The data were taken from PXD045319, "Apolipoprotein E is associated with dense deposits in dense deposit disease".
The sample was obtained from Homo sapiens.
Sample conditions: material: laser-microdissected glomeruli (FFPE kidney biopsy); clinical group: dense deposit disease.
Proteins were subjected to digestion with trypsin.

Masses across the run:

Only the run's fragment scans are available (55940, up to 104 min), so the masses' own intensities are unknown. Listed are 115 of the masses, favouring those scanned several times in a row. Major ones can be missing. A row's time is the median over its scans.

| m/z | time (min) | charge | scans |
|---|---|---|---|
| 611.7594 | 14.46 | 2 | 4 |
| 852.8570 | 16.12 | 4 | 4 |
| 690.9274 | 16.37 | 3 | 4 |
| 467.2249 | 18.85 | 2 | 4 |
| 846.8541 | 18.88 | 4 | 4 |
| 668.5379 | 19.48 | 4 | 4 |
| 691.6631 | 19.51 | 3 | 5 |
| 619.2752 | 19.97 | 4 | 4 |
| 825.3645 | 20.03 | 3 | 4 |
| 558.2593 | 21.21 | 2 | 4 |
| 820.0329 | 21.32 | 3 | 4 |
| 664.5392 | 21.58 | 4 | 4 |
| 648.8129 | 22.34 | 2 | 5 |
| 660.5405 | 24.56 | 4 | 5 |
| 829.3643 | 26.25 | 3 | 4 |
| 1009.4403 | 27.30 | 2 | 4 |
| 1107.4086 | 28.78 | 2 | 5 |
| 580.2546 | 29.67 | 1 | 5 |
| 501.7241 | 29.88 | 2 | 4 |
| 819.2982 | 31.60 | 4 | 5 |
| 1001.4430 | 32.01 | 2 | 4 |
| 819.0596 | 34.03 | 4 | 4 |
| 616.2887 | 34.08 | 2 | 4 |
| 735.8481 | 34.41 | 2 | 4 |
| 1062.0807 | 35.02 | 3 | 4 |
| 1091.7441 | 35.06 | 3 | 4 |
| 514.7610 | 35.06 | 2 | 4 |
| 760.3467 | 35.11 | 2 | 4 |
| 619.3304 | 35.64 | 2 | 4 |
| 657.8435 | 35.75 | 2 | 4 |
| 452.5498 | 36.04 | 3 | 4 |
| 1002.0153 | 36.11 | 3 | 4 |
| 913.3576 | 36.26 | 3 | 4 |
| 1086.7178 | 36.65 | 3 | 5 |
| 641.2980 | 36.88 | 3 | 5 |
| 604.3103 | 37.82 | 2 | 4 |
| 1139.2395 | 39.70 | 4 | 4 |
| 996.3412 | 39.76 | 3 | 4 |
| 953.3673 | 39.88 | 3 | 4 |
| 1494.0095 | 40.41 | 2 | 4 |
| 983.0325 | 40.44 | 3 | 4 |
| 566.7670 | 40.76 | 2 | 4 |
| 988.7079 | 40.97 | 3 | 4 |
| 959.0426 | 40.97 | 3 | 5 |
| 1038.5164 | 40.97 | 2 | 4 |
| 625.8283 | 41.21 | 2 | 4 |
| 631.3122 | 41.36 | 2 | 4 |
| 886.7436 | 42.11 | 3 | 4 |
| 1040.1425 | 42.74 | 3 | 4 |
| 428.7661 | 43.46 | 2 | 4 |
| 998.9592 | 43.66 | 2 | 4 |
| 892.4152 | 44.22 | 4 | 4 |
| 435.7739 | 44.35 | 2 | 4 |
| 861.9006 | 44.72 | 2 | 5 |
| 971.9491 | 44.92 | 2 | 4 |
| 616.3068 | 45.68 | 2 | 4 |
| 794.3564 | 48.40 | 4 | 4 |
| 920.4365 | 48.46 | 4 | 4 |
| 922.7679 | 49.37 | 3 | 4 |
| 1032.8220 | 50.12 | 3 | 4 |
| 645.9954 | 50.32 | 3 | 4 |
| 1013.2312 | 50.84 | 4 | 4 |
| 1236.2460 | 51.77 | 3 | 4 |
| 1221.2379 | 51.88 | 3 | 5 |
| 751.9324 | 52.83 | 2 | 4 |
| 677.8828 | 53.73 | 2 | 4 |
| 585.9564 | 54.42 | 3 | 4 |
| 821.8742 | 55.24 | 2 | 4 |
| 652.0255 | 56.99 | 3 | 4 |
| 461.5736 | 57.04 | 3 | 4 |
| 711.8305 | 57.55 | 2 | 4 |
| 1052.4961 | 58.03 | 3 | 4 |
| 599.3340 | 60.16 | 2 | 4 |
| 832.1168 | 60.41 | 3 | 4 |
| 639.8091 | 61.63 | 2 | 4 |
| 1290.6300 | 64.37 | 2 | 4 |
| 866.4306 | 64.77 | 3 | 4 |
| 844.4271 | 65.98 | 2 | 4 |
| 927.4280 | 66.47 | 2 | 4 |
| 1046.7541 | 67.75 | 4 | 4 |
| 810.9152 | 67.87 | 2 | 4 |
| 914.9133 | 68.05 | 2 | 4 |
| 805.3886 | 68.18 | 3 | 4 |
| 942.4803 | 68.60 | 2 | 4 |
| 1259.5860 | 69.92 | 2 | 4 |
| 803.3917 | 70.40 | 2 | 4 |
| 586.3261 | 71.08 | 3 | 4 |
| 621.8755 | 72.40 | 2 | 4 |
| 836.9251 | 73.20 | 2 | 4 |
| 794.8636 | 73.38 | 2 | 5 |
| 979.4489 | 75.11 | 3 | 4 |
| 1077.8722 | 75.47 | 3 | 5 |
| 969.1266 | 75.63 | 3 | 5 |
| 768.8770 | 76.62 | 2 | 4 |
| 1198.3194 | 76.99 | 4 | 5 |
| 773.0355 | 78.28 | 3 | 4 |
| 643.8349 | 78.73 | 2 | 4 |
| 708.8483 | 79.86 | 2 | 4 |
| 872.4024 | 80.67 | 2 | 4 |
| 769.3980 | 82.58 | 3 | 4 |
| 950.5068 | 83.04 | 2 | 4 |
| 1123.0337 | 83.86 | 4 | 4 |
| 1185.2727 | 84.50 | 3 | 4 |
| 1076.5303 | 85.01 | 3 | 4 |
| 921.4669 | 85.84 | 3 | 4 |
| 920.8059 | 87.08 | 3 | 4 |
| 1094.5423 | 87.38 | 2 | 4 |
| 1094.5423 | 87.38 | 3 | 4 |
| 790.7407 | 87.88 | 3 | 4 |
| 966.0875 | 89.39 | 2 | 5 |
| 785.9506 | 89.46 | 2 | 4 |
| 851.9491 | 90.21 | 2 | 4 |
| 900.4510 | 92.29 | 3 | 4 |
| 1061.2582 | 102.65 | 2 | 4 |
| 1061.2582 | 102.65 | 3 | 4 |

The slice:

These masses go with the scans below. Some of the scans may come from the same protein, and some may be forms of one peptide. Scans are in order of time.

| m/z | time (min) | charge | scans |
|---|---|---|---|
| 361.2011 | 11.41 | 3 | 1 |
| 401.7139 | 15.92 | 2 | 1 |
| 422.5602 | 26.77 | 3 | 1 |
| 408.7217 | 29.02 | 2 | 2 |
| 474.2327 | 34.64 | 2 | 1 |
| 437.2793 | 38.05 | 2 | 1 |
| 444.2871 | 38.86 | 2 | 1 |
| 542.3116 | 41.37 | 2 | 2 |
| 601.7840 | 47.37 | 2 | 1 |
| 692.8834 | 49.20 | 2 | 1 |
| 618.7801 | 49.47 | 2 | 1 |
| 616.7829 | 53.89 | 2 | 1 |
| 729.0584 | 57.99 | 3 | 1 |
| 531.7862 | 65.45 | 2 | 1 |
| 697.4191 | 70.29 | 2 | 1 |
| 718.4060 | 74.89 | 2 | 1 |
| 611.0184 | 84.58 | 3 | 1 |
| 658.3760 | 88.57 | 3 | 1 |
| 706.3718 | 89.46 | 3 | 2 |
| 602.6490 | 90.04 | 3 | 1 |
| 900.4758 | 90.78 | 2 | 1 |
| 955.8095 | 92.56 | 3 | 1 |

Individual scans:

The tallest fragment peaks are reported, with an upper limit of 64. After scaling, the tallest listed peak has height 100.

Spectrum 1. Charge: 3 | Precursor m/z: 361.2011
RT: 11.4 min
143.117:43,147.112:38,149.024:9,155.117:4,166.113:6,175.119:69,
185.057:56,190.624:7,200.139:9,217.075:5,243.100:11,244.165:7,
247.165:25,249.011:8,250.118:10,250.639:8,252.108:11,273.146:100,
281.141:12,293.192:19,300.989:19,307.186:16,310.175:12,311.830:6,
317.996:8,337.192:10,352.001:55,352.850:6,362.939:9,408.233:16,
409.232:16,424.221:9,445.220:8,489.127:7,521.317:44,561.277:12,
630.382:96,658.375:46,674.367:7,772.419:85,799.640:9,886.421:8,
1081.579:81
Peptide matches:
1. HK[Methyl]GALHNYK (85%)
2. another sequence or form (15%)
Protein: Complement C5 (C5, P01031)
Peak labels: 147.112 [y(1)], 281.141 [y(4)^2], 310.175 [y(2)], 337.192 [b(3)], 408.233 [b(4)], 424.221 [y(3)], 521.317 [b(5)], 561.277 [y(4)], 630.382 [a(6)], 658.375 [b(6)], 674.367 [y(5)], 772.419 [b(7)], 1081.579 [precursor]

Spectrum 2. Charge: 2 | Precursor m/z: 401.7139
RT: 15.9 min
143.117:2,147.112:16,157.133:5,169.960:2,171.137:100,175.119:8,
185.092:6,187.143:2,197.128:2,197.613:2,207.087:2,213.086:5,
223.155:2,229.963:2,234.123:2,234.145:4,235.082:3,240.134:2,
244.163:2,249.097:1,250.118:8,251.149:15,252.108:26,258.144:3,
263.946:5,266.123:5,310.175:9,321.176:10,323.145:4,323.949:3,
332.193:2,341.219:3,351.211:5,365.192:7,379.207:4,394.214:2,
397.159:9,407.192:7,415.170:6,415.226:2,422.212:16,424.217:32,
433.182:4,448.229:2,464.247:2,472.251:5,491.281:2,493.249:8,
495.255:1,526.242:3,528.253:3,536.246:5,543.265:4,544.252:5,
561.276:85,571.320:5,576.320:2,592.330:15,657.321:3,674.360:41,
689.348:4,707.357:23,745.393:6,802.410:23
Against scan 1, the neutral mass is about 279.17 Da lighter. Shared peaks include scan 1's y(1), y(2), y(3), y(4) and y(5). Moved by the same mass: that scan's b(6) to 379.207 (b(4) here), b(7) to 493.249 (b(5) here).
Peptide matches:
1. GALHNYK (99%)
Protein: Complement C5 (C5, P01031)
Peak labels: 147.112 [y(1)], 310.175 [y(2)], 351.211 [a(4)], 365.192 [int(LHN)], 379.207 [b(4)], 407.192 [y(3)-NH3], 415.170 [int(HNY)], 424.217 [y(3)], 493.249 [b(5)], 528.253 [int(LHNY)], 543.265 [y(4)-H2O], 544.252 [y(4)-NH3], 561.276 [y(4)], 674.360 [y(5)], 745.393 [y(6)]

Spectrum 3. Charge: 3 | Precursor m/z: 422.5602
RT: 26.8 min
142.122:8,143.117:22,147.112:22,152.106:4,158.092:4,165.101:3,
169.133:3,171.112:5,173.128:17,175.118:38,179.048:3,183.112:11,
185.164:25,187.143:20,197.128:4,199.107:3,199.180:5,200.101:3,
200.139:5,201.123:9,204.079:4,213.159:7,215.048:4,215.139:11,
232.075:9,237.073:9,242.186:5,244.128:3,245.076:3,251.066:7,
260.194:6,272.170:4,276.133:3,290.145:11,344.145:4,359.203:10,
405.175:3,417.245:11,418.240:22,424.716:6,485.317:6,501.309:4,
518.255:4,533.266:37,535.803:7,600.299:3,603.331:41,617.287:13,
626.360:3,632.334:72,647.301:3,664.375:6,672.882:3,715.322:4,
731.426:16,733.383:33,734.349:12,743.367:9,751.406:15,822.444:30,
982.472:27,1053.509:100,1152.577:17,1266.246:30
Peptide matches:
1. IVAC[Carbamidomethyl]ASYK[Methyl]PSR (90%)
Protein: Complement C5 (C5, P01031)
Peak labels: 158.092 [y(1)-NH3], 175.118 [y(1)], 185.164 [a(2)], 213.159 [b(2)], 359.203 [y(3)], 501.309 [y(4)], 518.255 [y(9)-H2O^2], 664.375 [y(5)], 751.406 [y(6)], 822.444 [y(7)], 982.472 [y(8)], 1053.509 [y(9)], 1152.577 [y(10)]

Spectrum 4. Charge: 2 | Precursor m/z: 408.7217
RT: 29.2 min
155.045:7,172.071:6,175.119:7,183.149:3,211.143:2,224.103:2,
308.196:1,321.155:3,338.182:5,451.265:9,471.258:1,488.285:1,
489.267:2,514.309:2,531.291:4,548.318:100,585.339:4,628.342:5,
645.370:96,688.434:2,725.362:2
Peptide matches:
1. GNPPIYR (99%)
Protein: Complement C5 (C5, P01031)
Peak labels: 155.045 [b(2)-NH3], 172.071 [b(2)], 175.119 [y(1)], 183.149 [int(PI-CO)], 211.143 [int(PI)], 308.196 [int(PPI)], 321.155 [y(2)-NH3], 338.182 [y(2)], 451.265 [y(3)], 471.258 [int(PPIY)], 531.291 [y(4)-NH3], 548.318 [y(4)], 628.342 [y(5)-NH3], 645.370 [y(5)]

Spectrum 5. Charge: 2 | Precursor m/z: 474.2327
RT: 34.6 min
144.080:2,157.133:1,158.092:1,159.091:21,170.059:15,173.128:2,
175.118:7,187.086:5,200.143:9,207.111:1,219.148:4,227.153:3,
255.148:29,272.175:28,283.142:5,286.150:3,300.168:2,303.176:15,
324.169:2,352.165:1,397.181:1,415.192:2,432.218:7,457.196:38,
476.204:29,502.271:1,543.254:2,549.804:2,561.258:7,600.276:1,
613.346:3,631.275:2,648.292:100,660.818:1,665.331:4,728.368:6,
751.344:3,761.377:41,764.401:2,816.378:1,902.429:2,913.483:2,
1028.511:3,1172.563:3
Peptide matches:
1. WLSEEQR (99%)
Protein: Complement C5 (C5, P01031)
Peak labels: 158.092 [y(1)-NH3], 159.091 [Imm-W], 175.118 [y(1)], 272.175 [a(2)], 286.150 [y(2)-NH3], 300.168 [b(2)], 303.176 [y(2)], 415.192 [y(3)-NH3], 432.218 [y(3)], 543.254 [y(4)-H2O], 561.258 [y(4)], 648.292 [y(5)], 761.377 [y(6)]

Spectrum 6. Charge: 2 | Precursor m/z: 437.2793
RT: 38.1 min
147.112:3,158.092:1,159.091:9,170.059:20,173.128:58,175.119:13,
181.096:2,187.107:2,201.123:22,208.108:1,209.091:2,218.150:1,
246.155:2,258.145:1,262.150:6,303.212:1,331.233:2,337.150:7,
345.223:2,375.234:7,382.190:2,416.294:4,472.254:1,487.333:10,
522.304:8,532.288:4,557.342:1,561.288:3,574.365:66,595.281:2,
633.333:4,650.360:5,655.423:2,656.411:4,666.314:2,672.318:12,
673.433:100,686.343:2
Peptide matches:
1. SIVSALKR (99%)
Protein: Complement C5 (C5, P01031)
Peak labels: 158.092 [y(1)-NH3], 173.128 [a(2)], 175.119 [y(1)], 187.107 [int(VS)], 201.123 [b(2)], 258.145 [int(VSA)], 303.212 [y(2)], 416.294 [y(3)], 487.333 [y(4)], 557.342 [y(5)-NH3], 574.365 [y(5)], 655.423 [y(6)-H2O], 656.411 [y(6)-NH3], 673.433 [y(6)]

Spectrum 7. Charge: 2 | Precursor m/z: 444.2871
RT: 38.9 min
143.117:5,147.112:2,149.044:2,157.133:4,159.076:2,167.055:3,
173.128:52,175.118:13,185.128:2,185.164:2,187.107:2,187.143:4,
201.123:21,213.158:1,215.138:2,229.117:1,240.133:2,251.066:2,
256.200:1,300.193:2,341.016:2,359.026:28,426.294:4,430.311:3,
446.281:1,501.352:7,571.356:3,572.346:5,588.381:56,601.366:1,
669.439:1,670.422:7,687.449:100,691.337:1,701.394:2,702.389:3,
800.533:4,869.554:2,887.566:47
Compared with scan 6, this peptide measures about 14.02 Da heavier. Shared peaks include that scan's b(2) and y(1). Shifted by that mass: that scan's y(3) to 430.311, y(4) to 501.352, y(5) to 588.381, y(6) to 687.449.
Peptide matches:
1. SIVSALK[Methyl]R (90%)
Protein: Complement C5 (C5, P01031)
Peak labels: 157.133 [int(AL-CO)], 159.076 [int(SA)], 173.128 [a(2)], 175.118 [y(1)], 185.128 [int(AL)], 185.164 [int(IV-CO)], 187.107 [int(VS)], 201.123 [b(2)], 213.158 [int(IV)], 256.200 [int(LK[Methyl])], 300.193 [b(3)], 430.311 [y(3)], 501.352 [y(4)], 588.381 [y(5)], 669.439 [y(6)-H2O], 670.422 [y(6)-NH3], 687.449 [y(6)], 800.533 [y(7)], 887.566 [precursor]

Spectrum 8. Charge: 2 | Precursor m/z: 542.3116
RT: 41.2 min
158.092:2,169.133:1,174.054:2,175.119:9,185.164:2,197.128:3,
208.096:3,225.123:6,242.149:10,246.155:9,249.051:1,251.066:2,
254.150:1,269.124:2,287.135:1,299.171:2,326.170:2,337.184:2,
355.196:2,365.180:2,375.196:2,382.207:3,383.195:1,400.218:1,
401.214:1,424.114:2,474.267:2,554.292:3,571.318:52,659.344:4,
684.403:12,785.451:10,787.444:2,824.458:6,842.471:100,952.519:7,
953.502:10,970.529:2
Peptide matches:
1. LQGTLPVEAR (99%)
Protein: Complement C5 (C5, P01031)
Peak labels: 158.092 [y(1)-NH3], 169.133 [int(PV-CO)], 175.119 [y(1)], 197.128 [int(PV)], 225.123 [b(2)-NH3], 242.149 [b(2)], 246.155 [y(2)], 269.124 [int(QGT-H2O)], 287.135 [int(QGT)], 299.171 [b(3)], 326.170 [int(PVE)], 375.196 [y(3)], 382.207 [b(4)-H2O], 383.195 [b(4)-NH3], 400.218 [b(4)], 474.267 [y(4)], 554.292 [y(5)-NH3], 571.318 [y(5)], 684.403 [y(6)], 785.451 [y(7)], 824.458 [y(8)-H2O], 842.471 [y(8)], 952.519 [y(9)-H2O], 953.502 [y(9)-NH3], 970.529 [y(9)]

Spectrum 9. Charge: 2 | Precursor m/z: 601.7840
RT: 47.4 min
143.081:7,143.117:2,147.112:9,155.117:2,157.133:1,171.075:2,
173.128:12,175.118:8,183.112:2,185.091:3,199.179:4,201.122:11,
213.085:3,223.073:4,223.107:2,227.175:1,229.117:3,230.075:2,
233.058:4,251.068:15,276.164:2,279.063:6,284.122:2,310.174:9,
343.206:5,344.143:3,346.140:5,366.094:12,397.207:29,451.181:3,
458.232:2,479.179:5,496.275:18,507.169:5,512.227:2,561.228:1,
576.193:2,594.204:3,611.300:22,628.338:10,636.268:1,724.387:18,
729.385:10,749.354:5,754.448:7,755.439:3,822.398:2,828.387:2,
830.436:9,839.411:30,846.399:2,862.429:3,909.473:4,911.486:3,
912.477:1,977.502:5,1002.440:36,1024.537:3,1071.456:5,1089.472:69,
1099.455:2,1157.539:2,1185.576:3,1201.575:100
Peptide matches:
1. LSM[Dioxidation]DIDVSYK (90%)
Protein: Complement C5 (C5, P01031)
Peak labels: 147.112 [y(1)], 173.128 [a(2)], 183.112 [b(2)-H2O], 201.122 [b(2)], 223.073 [int(SM[Dioxidation]-CO)], 229.117 [int(DI)], 233.058 [int(SM[Dioxidation]-H2O)], 251.068 [int(SM[Dioxidation])], 279.063 [int(M[Dioxidation]D)], 310.174 [y(2)], 344.143 [int(DID)], 346.140 [b(3)-H2O], 366.094 [int(SM[Dioxidation]D)], 397.207 [y(3)], 451.181 [a(4)], 479.179 [b(4)], 496.275 [y(4)], 611.300 [y(5)], 724.387 [y(6)], 839.411 [y(7)], 1002.440 [y(8)], 1071.456 [y(9)-H2O], 1089.472 [y(9)]

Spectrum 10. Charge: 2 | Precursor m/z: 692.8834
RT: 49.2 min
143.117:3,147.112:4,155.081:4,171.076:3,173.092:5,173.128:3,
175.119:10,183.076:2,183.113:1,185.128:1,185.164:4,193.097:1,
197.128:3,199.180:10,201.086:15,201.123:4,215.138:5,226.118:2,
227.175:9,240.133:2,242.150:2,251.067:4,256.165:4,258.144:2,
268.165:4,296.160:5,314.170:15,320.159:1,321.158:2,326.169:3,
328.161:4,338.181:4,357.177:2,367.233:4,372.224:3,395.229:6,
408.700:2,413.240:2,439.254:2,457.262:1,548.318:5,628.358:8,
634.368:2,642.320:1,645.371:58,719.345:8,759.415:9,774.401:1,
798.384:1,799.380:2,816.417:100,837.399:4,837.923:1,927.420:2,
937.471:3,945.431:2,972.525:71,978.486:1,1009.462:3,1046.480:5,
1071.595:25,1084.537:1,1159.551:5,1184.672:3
Compared with scan 4, this peptide measures about 568.32 Da heavier. The peaks in common include scan 4's y(1), y(2), y(4) and y(5).
Peptide matches:
1. EALVK[Formyl]GNPPIYR (90%)
Protein: Complement C5 (C5, P01031)
Peak labels: 173.092 [a(2)], 175.119 [y(1)], 183.076 [b(2)-H2O], 185.128 [int(AL)], 201.086 [b(2)], 256.165 [int(VK[Formyl])], 296.160 [b(3)-H2O], 314.170 [b(3)], 321.158 [y(2)-NH3], 328.161 [int(K[Formyl]GN)], 338.181 [y(2)], 395.229 [b(4)-H2O], 413.240 [b(4)], 548.318 [y(4)], 628.358 [y(11)^2], 645.371 [y(5)], 759.415 [y(6)], 972.525 [y(8)], 1071.595 [y(9)], 1184.672 [y(10)]

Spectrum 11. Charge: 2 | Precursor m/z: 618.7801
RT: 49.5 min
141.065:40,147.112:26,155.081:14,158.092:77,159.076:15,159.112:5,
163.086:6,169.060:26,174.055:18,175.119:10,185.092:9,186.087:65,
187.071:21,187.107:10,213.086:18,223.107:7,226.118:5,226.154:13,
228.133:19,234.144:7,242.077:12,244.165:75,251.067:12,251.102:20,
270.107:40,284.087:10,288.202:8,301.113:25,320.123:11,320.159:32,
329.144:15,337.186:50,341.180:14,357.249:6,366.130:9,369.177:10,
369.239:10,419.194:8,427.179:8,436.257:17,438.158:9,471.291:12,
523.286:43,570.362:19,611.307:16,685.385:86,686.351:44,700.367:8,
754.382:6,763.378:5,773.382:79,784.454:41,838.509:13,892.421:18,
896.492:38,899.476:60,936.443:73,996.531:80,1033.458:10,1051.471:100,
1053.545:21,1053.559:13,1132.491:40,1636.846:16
Peptide matches:
1. NADYSYSVW[Trp->Kynurenin]K (90%)
Protein: Complement C5 (C5, P01031)
Peak labels: 147.112 [y(1)], 158.092 [a(2)], 159.076 [int(AD-CO)], 159.112 [int(SV-CO)], 169.060 [b(2)-NH3], 186.087 [b(2)], 187.071 [int(AD)], 187.107 [int(SV)], 223.107 [int(YS-CO)], 251.102 [int(YS)], 284.087 [b(3)-NH3], 301.113 [b(3)], 320.159 [y(2)-NH3], 337.186 [y(2)], 366.130 [int(DYS)], 436.257 [y(3)], 523.286 [y(4)], 686.351 [y(5)], 773.382 [y(6)], 936.443 [y(7)], 1033.458 [y(8)-H2O], 1051.471 [y(8)]

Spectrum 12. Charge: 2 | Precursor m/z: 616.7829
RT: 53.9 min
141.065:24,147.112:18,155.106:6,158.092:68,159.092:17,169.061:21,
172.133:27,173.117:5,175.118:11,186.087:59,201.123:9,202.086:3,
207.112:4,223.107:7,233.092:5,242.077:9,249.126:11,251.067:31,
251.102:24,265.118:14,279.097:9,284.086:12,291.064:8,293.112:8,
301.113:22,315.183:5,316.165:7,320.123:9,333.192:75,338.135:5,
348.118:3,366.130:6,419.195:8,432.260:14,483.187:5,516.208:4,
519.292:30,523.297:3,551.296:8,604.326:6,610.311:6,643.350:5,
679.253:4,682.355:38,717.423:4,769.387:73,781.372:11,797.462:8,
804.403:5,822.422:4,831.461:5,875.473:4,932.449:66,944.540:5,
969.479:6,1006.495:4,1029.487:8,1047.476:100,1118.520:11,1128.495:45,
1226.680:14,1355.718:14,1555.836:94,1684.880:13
Against scan 11, this peptide measures about 3.99 Da lighter. Shared peaks include that scan's b(2), b(3) and y(1). Moved by the same mass: that scan's y(2) to 333.192, y(3) to 432.260, y(4) to 519.292, y(5) to 682.355, y(6) to 769.387.
Peptide matches:
1. NADYSYSVWK (99%)
Protein: Complement C5 (C5, P01031)
Peak labels: 147.112 [y(1)], 158.092 [a(2)], 159.092 [Imm-W], 169.061 [b(2)-NH3], 186.087 [b(2)], 223.107 [int(YS-CO)], 233.092 [int(YS-H2O)], 251.102 [int(YS)], 279.097 [int(DY)], 284.086 [b(3)-NH3], 301.113 [b(3)], 315.183 [y(2)-H2O], 316.165 [y(2)-NH3], 320.123 [int(SYS-H2O)], 333.192 [y(2)], 338.135 [int(SYS)], 348.118 [int(DYS-H2O)], 366.130 [int(DYS)], 432.260 [y(3)], 519.292 [y(4)], 682.355 [y(5)], 769.387 [y(6)], 932.449 [y(7)], 1047.476 [y(8)], 1118.520 [y(9)]

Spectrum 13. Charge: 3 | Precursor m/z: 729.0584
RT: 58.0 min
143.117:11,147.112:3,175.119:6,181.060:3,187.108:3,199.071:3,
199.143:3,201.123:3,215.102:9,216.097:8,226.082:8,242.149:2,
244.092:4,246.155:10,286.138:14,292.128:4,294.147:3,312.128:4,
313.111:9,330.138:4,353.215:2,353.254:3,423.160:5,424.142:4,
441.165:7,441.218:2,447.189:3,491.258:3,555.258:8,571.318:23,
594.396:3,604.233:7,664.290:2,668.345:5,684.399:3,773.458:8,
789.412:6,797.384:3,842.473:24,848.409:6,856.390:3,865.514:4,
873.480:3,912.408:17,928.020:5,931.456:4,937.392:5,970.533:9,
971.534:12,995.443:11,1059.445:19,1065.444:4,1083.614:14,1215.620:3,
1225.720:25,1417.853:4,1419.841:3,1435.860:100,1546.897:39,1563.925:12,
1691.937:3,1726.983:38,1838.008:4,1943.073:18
Relative to scan 8, this peptide measures about 1101.54 Da heavier. The peaks in common include that scan's y(1), y(2), y(5), y(6), y(8) and y(9).
Peptide matches:
1. ENSQYQPIK[Methyl]LQGTLPVEAR (90%)
Protein: Complement C5 (C5, P01031)
Peak labels: 175.119 [y(1)], 216.097 [a(2)], 226.082 [b(2)-H2O], 242.149 [int(LQ)], 244.092 [b(2)], 246.155 [y(2)], 292.128 [int(QY)], 312.128 [int(NSQ-H2O)], 313.111 [b(3)-H2O], 330.138 [int(NSQ)], 353.254 [int(PIK[Methyl])], 571.318 [y(5)], 594.396 [int(PIK[Methyl]LQ)], 604.233 [b(5)-H2O], 684.399 [y(6)], 773.458 [y(14)-H2O^2], 842.473 [y(8)], 928.020 [y(16)^2], 970.533 [y(9)], 971.534 [y(17)^2], 1083.614 [y(10)], 1215.620 [b(10)], 1225.720 [y(11)], 1417.853 [y(13)-H2O], 1435.860 [y(13)], 1546.897 [y(14)-NH3], 1563.925 [y(14)], 1726.983 [y(15)], 1838.008 [y(16)-NH3]

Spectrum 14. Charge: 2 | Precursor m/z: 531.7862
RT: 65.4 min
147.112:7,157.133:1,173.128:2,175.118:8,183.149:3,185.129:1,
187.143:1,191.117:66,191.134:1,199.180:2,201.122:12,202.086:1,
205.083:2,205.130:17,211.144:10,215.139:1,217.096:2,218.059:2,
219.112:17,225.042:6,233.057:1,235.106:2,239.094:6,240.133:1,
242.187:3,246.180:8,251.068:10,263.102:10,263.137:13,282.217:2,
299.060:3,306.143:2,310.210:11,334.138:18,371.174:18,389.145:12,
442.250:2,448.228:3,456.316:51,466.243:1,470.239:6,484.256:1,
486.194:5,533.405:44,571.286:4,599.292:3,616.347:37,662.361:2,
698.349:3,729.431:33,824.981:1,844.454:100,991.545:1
Peptide matches:
1. AFDIC[Carbamidomethyl]PLVK (99%)
Protein: Complement C5 (C5, P01031)
Peak labels: 147.112 [y(1)], 183.149 [int(PL-CO)], 191.117 [a(2)], 211.144 [int(PL)], 219.112 [b(2)], 235.106 [int(FD-CO)], 246.180 [y(2)], 263.102 [int(FD)], 306.143 [a(3)], 310.210 [int(PLV)], 334.138 [b(3)], 371.174 [int(IC[Carbamidomethyl]P)], 389.145 [int(DIC[Carbamidomethyl])], 456.316 [y(4)], 470.239 [int(C[Carbamidomethyl]PLV)], 484.256 [int(IC[Carbamidomethyl]PL)], 616.347 [y(5)], 729.431 [y(6)], 844.454 [y(7)]

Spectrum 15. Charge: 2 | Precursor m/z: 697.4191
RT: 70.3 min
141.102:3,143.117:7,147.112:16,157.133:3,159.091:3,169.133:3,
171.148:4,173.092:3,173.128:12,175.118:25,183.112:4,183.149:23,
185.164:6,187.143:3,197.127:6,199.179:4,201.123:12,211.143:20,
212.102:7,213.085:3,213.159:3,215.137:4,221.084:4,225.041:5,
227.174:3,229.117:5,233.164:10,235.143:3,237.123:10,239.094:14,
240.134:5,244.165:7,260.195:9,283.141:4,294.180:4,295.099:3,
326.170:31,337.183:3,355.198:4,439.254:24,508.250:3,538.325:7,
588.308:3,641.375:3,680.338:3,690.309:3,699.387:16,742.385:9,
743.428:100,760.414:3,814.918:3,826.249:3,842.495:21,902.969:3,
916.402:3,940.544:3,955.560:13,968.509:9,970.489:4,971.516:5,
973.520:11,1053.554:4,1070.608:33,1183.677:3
Peptide matches:
1. IPLDLVPK[Formyl]TEIK (90%)
Protein: Complement C5 (C5, P01031)
Peak labels: 147.112 [y(1)], 169.133 [int(VP-CO)], 183.149 [a(2)], 185.164 [int(LV-CO)], 197.127 [int(VP)], 201.123 [int(LD-CO)], 211.143 [b(2)], 213.159 [int(LV)], 229.117 [int(LD)], 260.195 [y(2)], 326.170 [int(PLD)], 337.183 [int(PK[Formyl]T-H2O)], 355.198 [int(PK[Formyl]T)], 439.254 [b(4)], 538.325 [int(PLDLV)], 743.428 [y(6)], 842.495 [y(7)], 1070.608 [y(9)]

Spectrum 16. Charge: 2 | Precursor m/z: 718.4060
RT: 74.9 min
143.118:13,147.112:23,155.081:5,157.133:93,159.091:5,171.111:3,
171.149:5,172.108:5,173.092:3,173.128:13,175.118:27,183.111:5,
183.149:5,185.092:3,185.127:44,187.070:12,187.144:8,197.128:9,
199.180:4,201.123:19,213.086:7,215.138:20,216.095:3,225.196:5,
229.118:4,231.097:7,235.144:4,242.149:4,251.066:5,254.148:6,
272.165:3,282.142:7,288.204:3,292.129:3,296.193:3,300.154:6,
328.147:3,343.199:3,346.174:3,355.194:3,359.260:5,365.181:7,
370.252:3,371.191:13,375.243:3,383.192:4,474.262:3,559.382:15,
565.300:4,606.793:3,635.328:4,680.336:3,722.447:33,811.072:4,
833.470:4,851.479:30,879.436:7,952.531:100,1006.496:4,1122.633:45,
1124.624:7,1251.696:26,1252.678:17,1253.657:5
Peptide matches:
1. AIEGLTEYSLLVK (99%)
Protein: Complement C5 (C5, P01031)
Peak labels: 143.118 [int(GL-CO)], 147.112 [y(1)], 157.133 [a(2)], 171.111 [int(GL)], 173.128 [int(SL-CO)], 183.111 [int(SL-H2O)], 185.127 [b(2)], 187.070 [int(EG)], 187.144 [int(LT-CO)], 197.128 [int(LT-H2O)], 201.123 [int(SL)], 213.086 [int(TE-H2O)], 215.138 [int(LT)], 231.097 [int(TE)], 282.142 [int(IEG-H2O)], 300.154 [int(IEG)], 359.260 [y(3)], 371.191 [b(4)], 559.382 [y(5)], 722.447 [y(6)], 833.470 [y(7)-H2O], 851.479 [y(7)], 952.531 [y(8)], 1122.633 [y(10)], 1251.696 [y(11)]

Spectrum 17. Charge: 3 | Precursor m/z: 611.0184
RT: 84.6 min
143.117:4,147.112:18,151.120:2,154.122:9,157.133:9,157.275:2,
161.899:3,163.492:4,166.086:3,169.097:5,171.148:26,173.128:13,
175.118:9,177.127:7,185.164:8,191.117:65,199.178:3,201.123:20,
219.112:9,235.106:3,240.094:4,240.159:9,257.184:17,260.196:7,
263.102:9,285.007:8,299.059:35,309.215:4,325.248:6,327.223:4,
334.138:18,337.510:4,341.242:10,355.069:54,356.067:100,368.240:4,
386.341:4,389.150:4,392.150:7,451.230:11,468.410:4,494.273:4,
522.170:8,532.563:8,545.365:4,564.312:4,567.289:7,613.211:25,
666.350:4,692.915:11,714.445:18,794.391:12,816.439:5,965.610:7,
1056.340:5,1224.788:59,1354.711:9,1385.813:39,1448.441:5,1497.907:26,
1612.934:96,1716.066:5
Peptide matches:
1. AFDIC[Carbamidomethyl]PLVK[Methyl]IDTALIK (30%)
2. another sequence or form (70%)
Protein: Complement C5 (C5, P01031), if the peptide is right
Peak labels: 147.112 [y(1)], 191.117 [a(2)], 219.112 [b(2)], 260.196 [y(2)], 334.138 [b(3)], 389.150 [int(DIC[Carbamidomethyl])], 545.365 [y(5)], 692.915 [y(12)^2], 1224.788 [y(11)], 1497.907 [y(13)], 1612.934 [y(14)]

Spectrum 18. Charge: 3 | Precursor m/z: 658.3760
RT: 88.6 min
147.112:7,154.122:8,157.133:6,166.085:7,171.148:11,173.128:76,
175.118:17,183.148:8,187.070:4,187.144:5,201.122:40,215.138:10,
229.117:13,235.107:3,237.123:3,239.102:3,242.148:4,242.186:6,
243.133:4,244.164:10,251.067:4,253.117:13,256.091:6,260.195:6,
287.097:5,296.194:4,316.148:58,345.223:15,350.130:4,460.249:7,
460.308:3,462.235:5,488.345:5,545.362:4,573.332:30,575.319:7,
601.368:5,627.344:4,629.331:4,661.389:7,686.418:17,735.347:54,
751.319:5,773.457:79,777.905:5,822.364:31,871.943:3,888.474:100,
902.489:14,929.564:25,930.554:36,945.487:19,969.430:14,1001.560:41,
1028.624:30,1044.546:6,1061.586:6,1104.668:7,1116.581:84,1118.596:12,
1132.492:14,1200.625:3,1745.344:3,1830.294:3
Peptide matches:
1. KAFDIC[Carbamidomethyl]PLVK[Formyl]IDTALIK (90%)
Protein: Complement C5 (C5, P01031)
Peak labels: 147.112 [y(1)], 187.144 [y(3)^2], 242.186 [y(2)-H2O], 260.195 [y(2)], 462.235 [b(4)], 545.362 [y(5)], 575.319 [b(5)], 735.347 [b(6)], 929.564 [y(8)], 945.487 [b(8)], 1028.624 [y(9)], 1044.546 [b(9)], 1200.625 [b(10)]

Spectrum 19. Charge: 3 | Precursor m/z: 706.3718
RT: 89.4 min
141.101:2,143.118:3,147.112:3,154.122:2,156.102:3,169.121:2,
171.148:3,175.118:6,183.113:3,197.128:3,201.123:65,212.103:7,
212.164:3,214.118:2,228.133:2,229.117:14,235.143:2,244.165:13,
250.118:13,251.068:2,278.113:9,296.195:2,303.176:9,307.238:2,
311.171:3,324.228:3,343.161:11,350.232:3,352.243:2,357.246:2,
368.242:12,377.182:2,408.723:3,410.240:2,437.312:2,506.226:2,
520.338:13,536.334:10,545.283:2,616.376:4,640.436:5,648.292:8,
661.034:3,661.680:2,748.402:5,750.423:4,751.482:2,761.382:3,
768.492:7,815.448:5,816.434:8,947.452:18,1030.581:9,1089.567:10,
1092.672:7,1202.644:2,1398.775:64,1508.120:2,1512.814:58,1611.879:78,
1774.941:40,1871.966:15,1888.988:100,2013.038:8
Against scan 5, the neutral mass is about 1169.64 Da heavier. Recurring here: scan 5's y(1), y(2), y(5) and y(6).
Peptide matches:
1. DINYVNPVIK[Methyl]WLSEEQR (90%)
Protein: Complement C5 (C5, P01031)
Peak labels: 175.118 [y(1)], 197.128 [int(PV)], 201.123 [a(2)], 212.103 [int(NP)], 214.118 [int(VN)], 228.133 [int(IN)], 229.117 [b(2)], 250.118 [int(NY-CO)], 278.113 [int(NY)], 303.176 [y(2)], 311.171 [int(VNP)], 343.161 [b(3)], 377.182 [int(NYV)], 410.240 [int(VNPV)], 506.226 [b(4)], 545.283 [y(8)^2], 648.292 [y(5)], 748.402 [y(12)-NH3^2], 751.482 [int(PVIK[Methyl]WL)], 761.382 [y(6)], 947.452 [y(7)], 1089.567 [y(8)], 1202.644 [y(9)], 1398.775 [y(11)], 1512.814 [y(12)], 1611.879 [y(13)], 1774.941 [y(14)], 1871.966 [y(15)-NH3], 1888.988 [y(15)]

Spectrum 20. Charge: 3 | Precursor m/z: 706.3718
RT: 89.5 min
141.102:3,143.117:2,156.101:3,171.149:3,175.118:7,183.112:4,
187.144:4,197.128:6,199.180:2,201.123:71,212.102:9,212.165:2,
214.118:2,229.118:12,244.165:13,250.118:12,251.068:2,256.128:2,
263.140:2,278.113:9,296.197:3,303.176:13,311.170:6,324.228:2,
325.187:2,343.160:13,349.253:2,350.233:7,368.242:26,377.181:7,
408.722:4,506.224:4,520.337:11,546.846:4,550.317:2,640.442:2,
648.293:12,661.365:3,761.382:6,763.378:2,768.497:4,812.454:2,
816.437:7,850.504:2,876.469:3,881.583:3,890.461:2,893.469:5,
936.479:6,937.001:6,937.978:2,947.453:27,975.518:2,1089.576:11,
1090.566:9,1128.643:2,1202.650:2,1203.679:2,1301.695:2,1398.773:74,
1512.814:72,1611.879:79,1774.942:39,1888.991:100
The same precursor as scan 19 and at about the same time. The peaks in common include scan 19's y(7), y(8), y(9), y(11), y(12), y(13), y(14) and y(15).
Peptide matches:
1. DINYVNPVIK[Methyl]WLSEEQR (90%)
Protein: Complement C5 (C5, P01031)
Peak labels: 175.118 [y(1)], 197.128 [int(PV)], 201.123 [a(2)], 212.102 [int(NP)], 214.118 [int(VN)], 229.118 [b(2)], 250.118 [int(NY-CO)], 263.140 [int(YV)], 278.113 [int(NY)], 303.176 [y(2)], 311.170 [int(VNP)], 343.160 [b(3)], 377.181 [int(NYV)], 506.224 [b(4)], 648.293 [y(5)], 761.382 [y(6)], 936.479 [y(15)-NH3^2], 947.453 [y(7)], 1089.576 [y(8)], 1202.650 [y(9)], 1398.773 [y(11)], 1512.814 [y(12)], 1611.879 [y(13)], 1774.942 [y(14)], 1888.991 [y(15)]

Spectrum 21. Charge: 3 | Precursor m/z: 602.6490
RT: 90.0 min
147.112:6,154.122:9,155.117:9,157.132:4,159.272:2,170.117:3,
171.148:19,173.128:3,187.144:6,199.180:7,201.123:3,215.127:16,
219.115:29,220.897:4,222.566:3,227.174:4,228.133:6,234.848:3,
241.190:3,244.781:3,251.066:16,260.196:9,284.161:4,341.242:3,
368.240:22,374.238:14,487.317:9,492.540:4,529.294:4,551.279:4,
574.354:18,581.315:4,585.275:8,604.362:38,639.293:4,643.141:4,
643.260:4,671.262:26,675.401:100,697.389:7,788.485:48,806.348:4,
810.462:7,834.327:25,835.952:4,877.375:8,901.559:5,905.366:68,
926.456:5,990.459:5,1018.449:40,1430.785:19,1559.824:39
Peptide matches:
1. M[Oxidation]VETTAYALLTSLNLK with a sodium ion in place of a proton (+21.982 Da) (unlocalised) (90%)
Protein: Complement C5 (C5, P01031)
Peak labels: 147.112 [y(1)], 173.128 [int(SL-CO)], 199.180 [int(LL-CO)], 201.123 [int(SL)], 219.115 [a(2)], 227.174 [int(LL)], 228.133 [int(LN)], 260.196 [y(2)], 374.238 [y(3)], 487.317 [y(4)], 574.354 [y(5)], 581.315 [precursor-CH4SO^3], 671.262 [b(6)], 675.401 [y(6)], 788.485 [y(7)], 834.327 [b(7)], 877.375 [a(8)], 905.366 [b(8)], 990.459 [a(9)], 1018.449 [b(9)], 1559.824 [y(14)]

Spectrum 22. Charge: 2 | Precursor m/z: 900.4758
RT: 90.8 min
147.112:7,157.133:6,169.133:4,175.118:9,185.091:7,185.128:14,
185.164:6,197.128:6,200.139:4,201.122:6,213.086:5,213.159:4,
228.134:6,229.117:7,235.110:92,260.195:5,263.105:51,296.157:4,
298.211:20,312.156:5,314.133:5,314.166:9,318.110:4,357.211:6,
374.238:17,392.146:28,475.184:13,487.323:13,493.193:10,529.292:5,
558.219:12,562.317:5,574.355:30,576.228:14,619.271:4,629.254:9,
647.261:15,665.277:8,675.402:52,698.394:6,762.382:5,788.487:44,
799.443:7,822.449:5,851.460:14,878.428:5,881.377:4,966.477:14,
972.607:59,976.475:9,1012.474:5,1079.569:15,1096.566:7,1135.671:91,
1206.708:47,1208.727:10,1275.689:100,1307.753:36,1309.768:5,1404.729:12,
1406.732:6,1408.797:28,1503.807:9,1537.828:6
Relative to scan 21, the neutral mass is about 5.99 Da lighter. The peaks in common include that scan's y(1), y(2), y(3), y(4), y(5), y(6) and y(7). Shifted by that mass: scan 21's b(6) to 665.277, b(9) to 1012.474.
Peptide matches:
1. M[Dioxidation]VETTAYALLTSLNLK (85%)
2. another sequence or form (15%)
Protein: Complement C5 (C5, P01031)
Peak labels: 147.112 [y(1)], 157.133 [int(AL-CO)], 185.128 [int(AL)], 200.139 [int(LN-CO)], 201.122 [int(SL)], 228.134 [int(LN)], 229.117 [int(VE)], 235.110 [a(2)], 260.195 [y(2)], 263.105 [b(2)], 298.211 [int(ALL)], 357.211 [y(3)-NH3], 374.238 [y(3)], 392.146 [b(3)], 475.184 [b(4)-H2O], 487.323 [y(4)], 493.193 [b(4)], 574.355 [y(5)], 576.228 [b(5)-H2O], 647.261 [b(6)-H2O], 665.277 [b(6)], 675.402 [y(6)], 788.487 [y(7)], 881.377 [b(8)-H2O], 972.607 [y(9)], 1012.474 [b(9)], 1135.671 [y(10)], 1206.708 [y(11)], 1307.753 [y(12)], 1408.797 [y(13)], 1537.828 [y(14)]

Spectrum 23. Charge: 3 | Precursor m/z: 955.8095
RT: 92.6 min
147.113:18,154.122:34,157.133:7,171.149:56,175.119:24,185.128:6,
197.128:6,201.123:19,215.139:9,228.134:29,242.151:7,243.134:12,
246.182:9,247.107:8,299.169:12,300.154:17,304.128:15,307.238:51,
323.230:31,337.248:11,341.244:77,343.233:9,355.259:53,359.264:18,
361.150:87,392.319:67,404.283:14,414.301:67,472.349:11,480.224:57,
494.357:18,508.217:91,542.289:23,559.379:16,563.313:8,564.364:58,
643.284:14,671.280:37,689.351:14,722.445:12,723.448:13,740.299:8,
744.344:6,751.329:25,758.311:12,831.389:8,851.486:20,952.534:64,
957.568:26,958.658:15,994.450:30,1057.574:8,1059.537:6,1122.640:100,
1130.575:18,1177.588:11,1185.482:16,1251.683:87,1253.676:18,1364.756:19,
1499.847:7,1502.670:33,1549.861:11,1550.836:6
Relative to scan 16, this peptide measures about 1429.61 Da heavier. Recurring here: that scan's y(1), y(3), y(5), y(6), y(7), y(8), y(10) and y(11).
Peptide matches:
1. [Delta:H(2)C(2)]-YGGGFYSTQDTINAIEGLTEYSLLVK (90%)
Protein: Complement C5 (C5, P01031)
Peak labels: 147.113 [y(1)], 246.182 [y(2)], 247.107 [b(2)], 299.169 [int(INA)], 300.154 [int(IEG)], 304.128 [b(3)], 359.264 [y(3)], 361.150 [b(4)], 472.349 [y(4)], 480.224 [a(5)], 508.217 [b(5)], 559.379 [y(5)], 643.284 [a(6)], 671.280 [b(6)], 722.445 [y(6)], 740.299 [b(7)-H2O], 758.311 [b(7)], 851.486 [y(7)], 952.534 [y(8)], 1122.640 [y(10)], 1185.482 [b(11)-H2O], 1251.683 [y(11)], 1364.756 [y(12)]

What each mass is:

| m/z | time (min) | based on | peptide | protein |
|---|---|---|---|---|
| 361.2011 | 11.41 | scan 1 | HK[Methyl]GALHNYK | C5 |
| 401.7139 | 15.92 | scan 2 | GALHNYK | C5 |
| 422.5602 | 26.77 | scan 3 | IVAC[Carbamidomethyl]ASYK[Methyl]PSR | C5 |
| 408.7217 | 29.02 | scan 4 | GNPPIYR | C5 |
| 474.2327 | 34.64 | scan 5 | WLSEEQR | C5 |
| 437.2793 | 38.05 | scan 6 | SIVSALKR | C5 |
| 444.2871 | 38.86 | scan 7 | SIVSALK[Methyl]R | C5 |
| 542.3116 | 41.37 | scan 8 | LQGTLPVEAR | C5 |
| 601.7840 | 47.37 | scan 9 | LSM[Dioxidation]DIDVSYK | C5 |
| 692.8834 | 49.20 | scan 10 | EALVK[Formyl]GNPPIYR | C5 |
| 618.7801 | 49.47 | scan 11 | NADYSYSVW[Trp->Kynurenin]K | C5 |
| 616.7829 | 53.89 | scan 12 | NADYSYSVWK | C5 |
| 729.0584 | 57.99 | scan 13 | ENSQYQPIK[Methyl]LQGTLPVEAR | C5 |
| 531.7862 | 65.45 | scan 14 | AFDIC[Carbamidomethyl]PLVK | C5 |
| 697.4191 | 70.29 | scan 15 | IPLDLVPK[Formyl]TEIK | C5 |
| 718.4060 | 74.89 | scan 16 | AIEGLTEYSLLVK | C5 |
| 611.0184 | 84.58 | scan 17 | AFDIC[Carbamidomethyl]PLVK[Methyl]IDTALIK (only a guess) | C5, if the peptide is right |
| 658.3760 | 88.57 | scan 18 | KAFDIC[Carbamidomethyl]PLVK[Formyl]IDTALIK | C5 |
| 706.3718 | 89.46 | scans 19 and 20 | DINYVNPVIK[Methyl]WLSEEQR | C5 |
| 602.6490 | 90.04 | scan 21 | M[Oxidation]VETTAYALLTSLNLK and a sodium ion in place of a proton (+21.982 Da), position not fixed by the fragments | C5 |
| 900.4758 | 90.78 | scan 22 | M[Dioxidation]VETTAYALLTSLNLK | C5 |
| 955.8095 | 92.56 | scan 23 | [Delta:H(2)C(2)]-YGGGFYSTQDTINAIEGLTEYSLLVK | C5 |

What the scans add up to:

- Scans 1, 2, 3, 4, 5, 6, 7, 8, 9, 10, 11, 12, 13, 14, 15, 16, 18, 19, 20, 21, 22 and 23: 18 peptides of Complement C5 (C5, P01031). These scans cover residues 963-974, 1061-1070, 1120-1138, 1154-1170, 1207-1226, 1247-1305, 1309-1327 and 1402-1412 of its 1676 residues. Scan 17 may belong here too.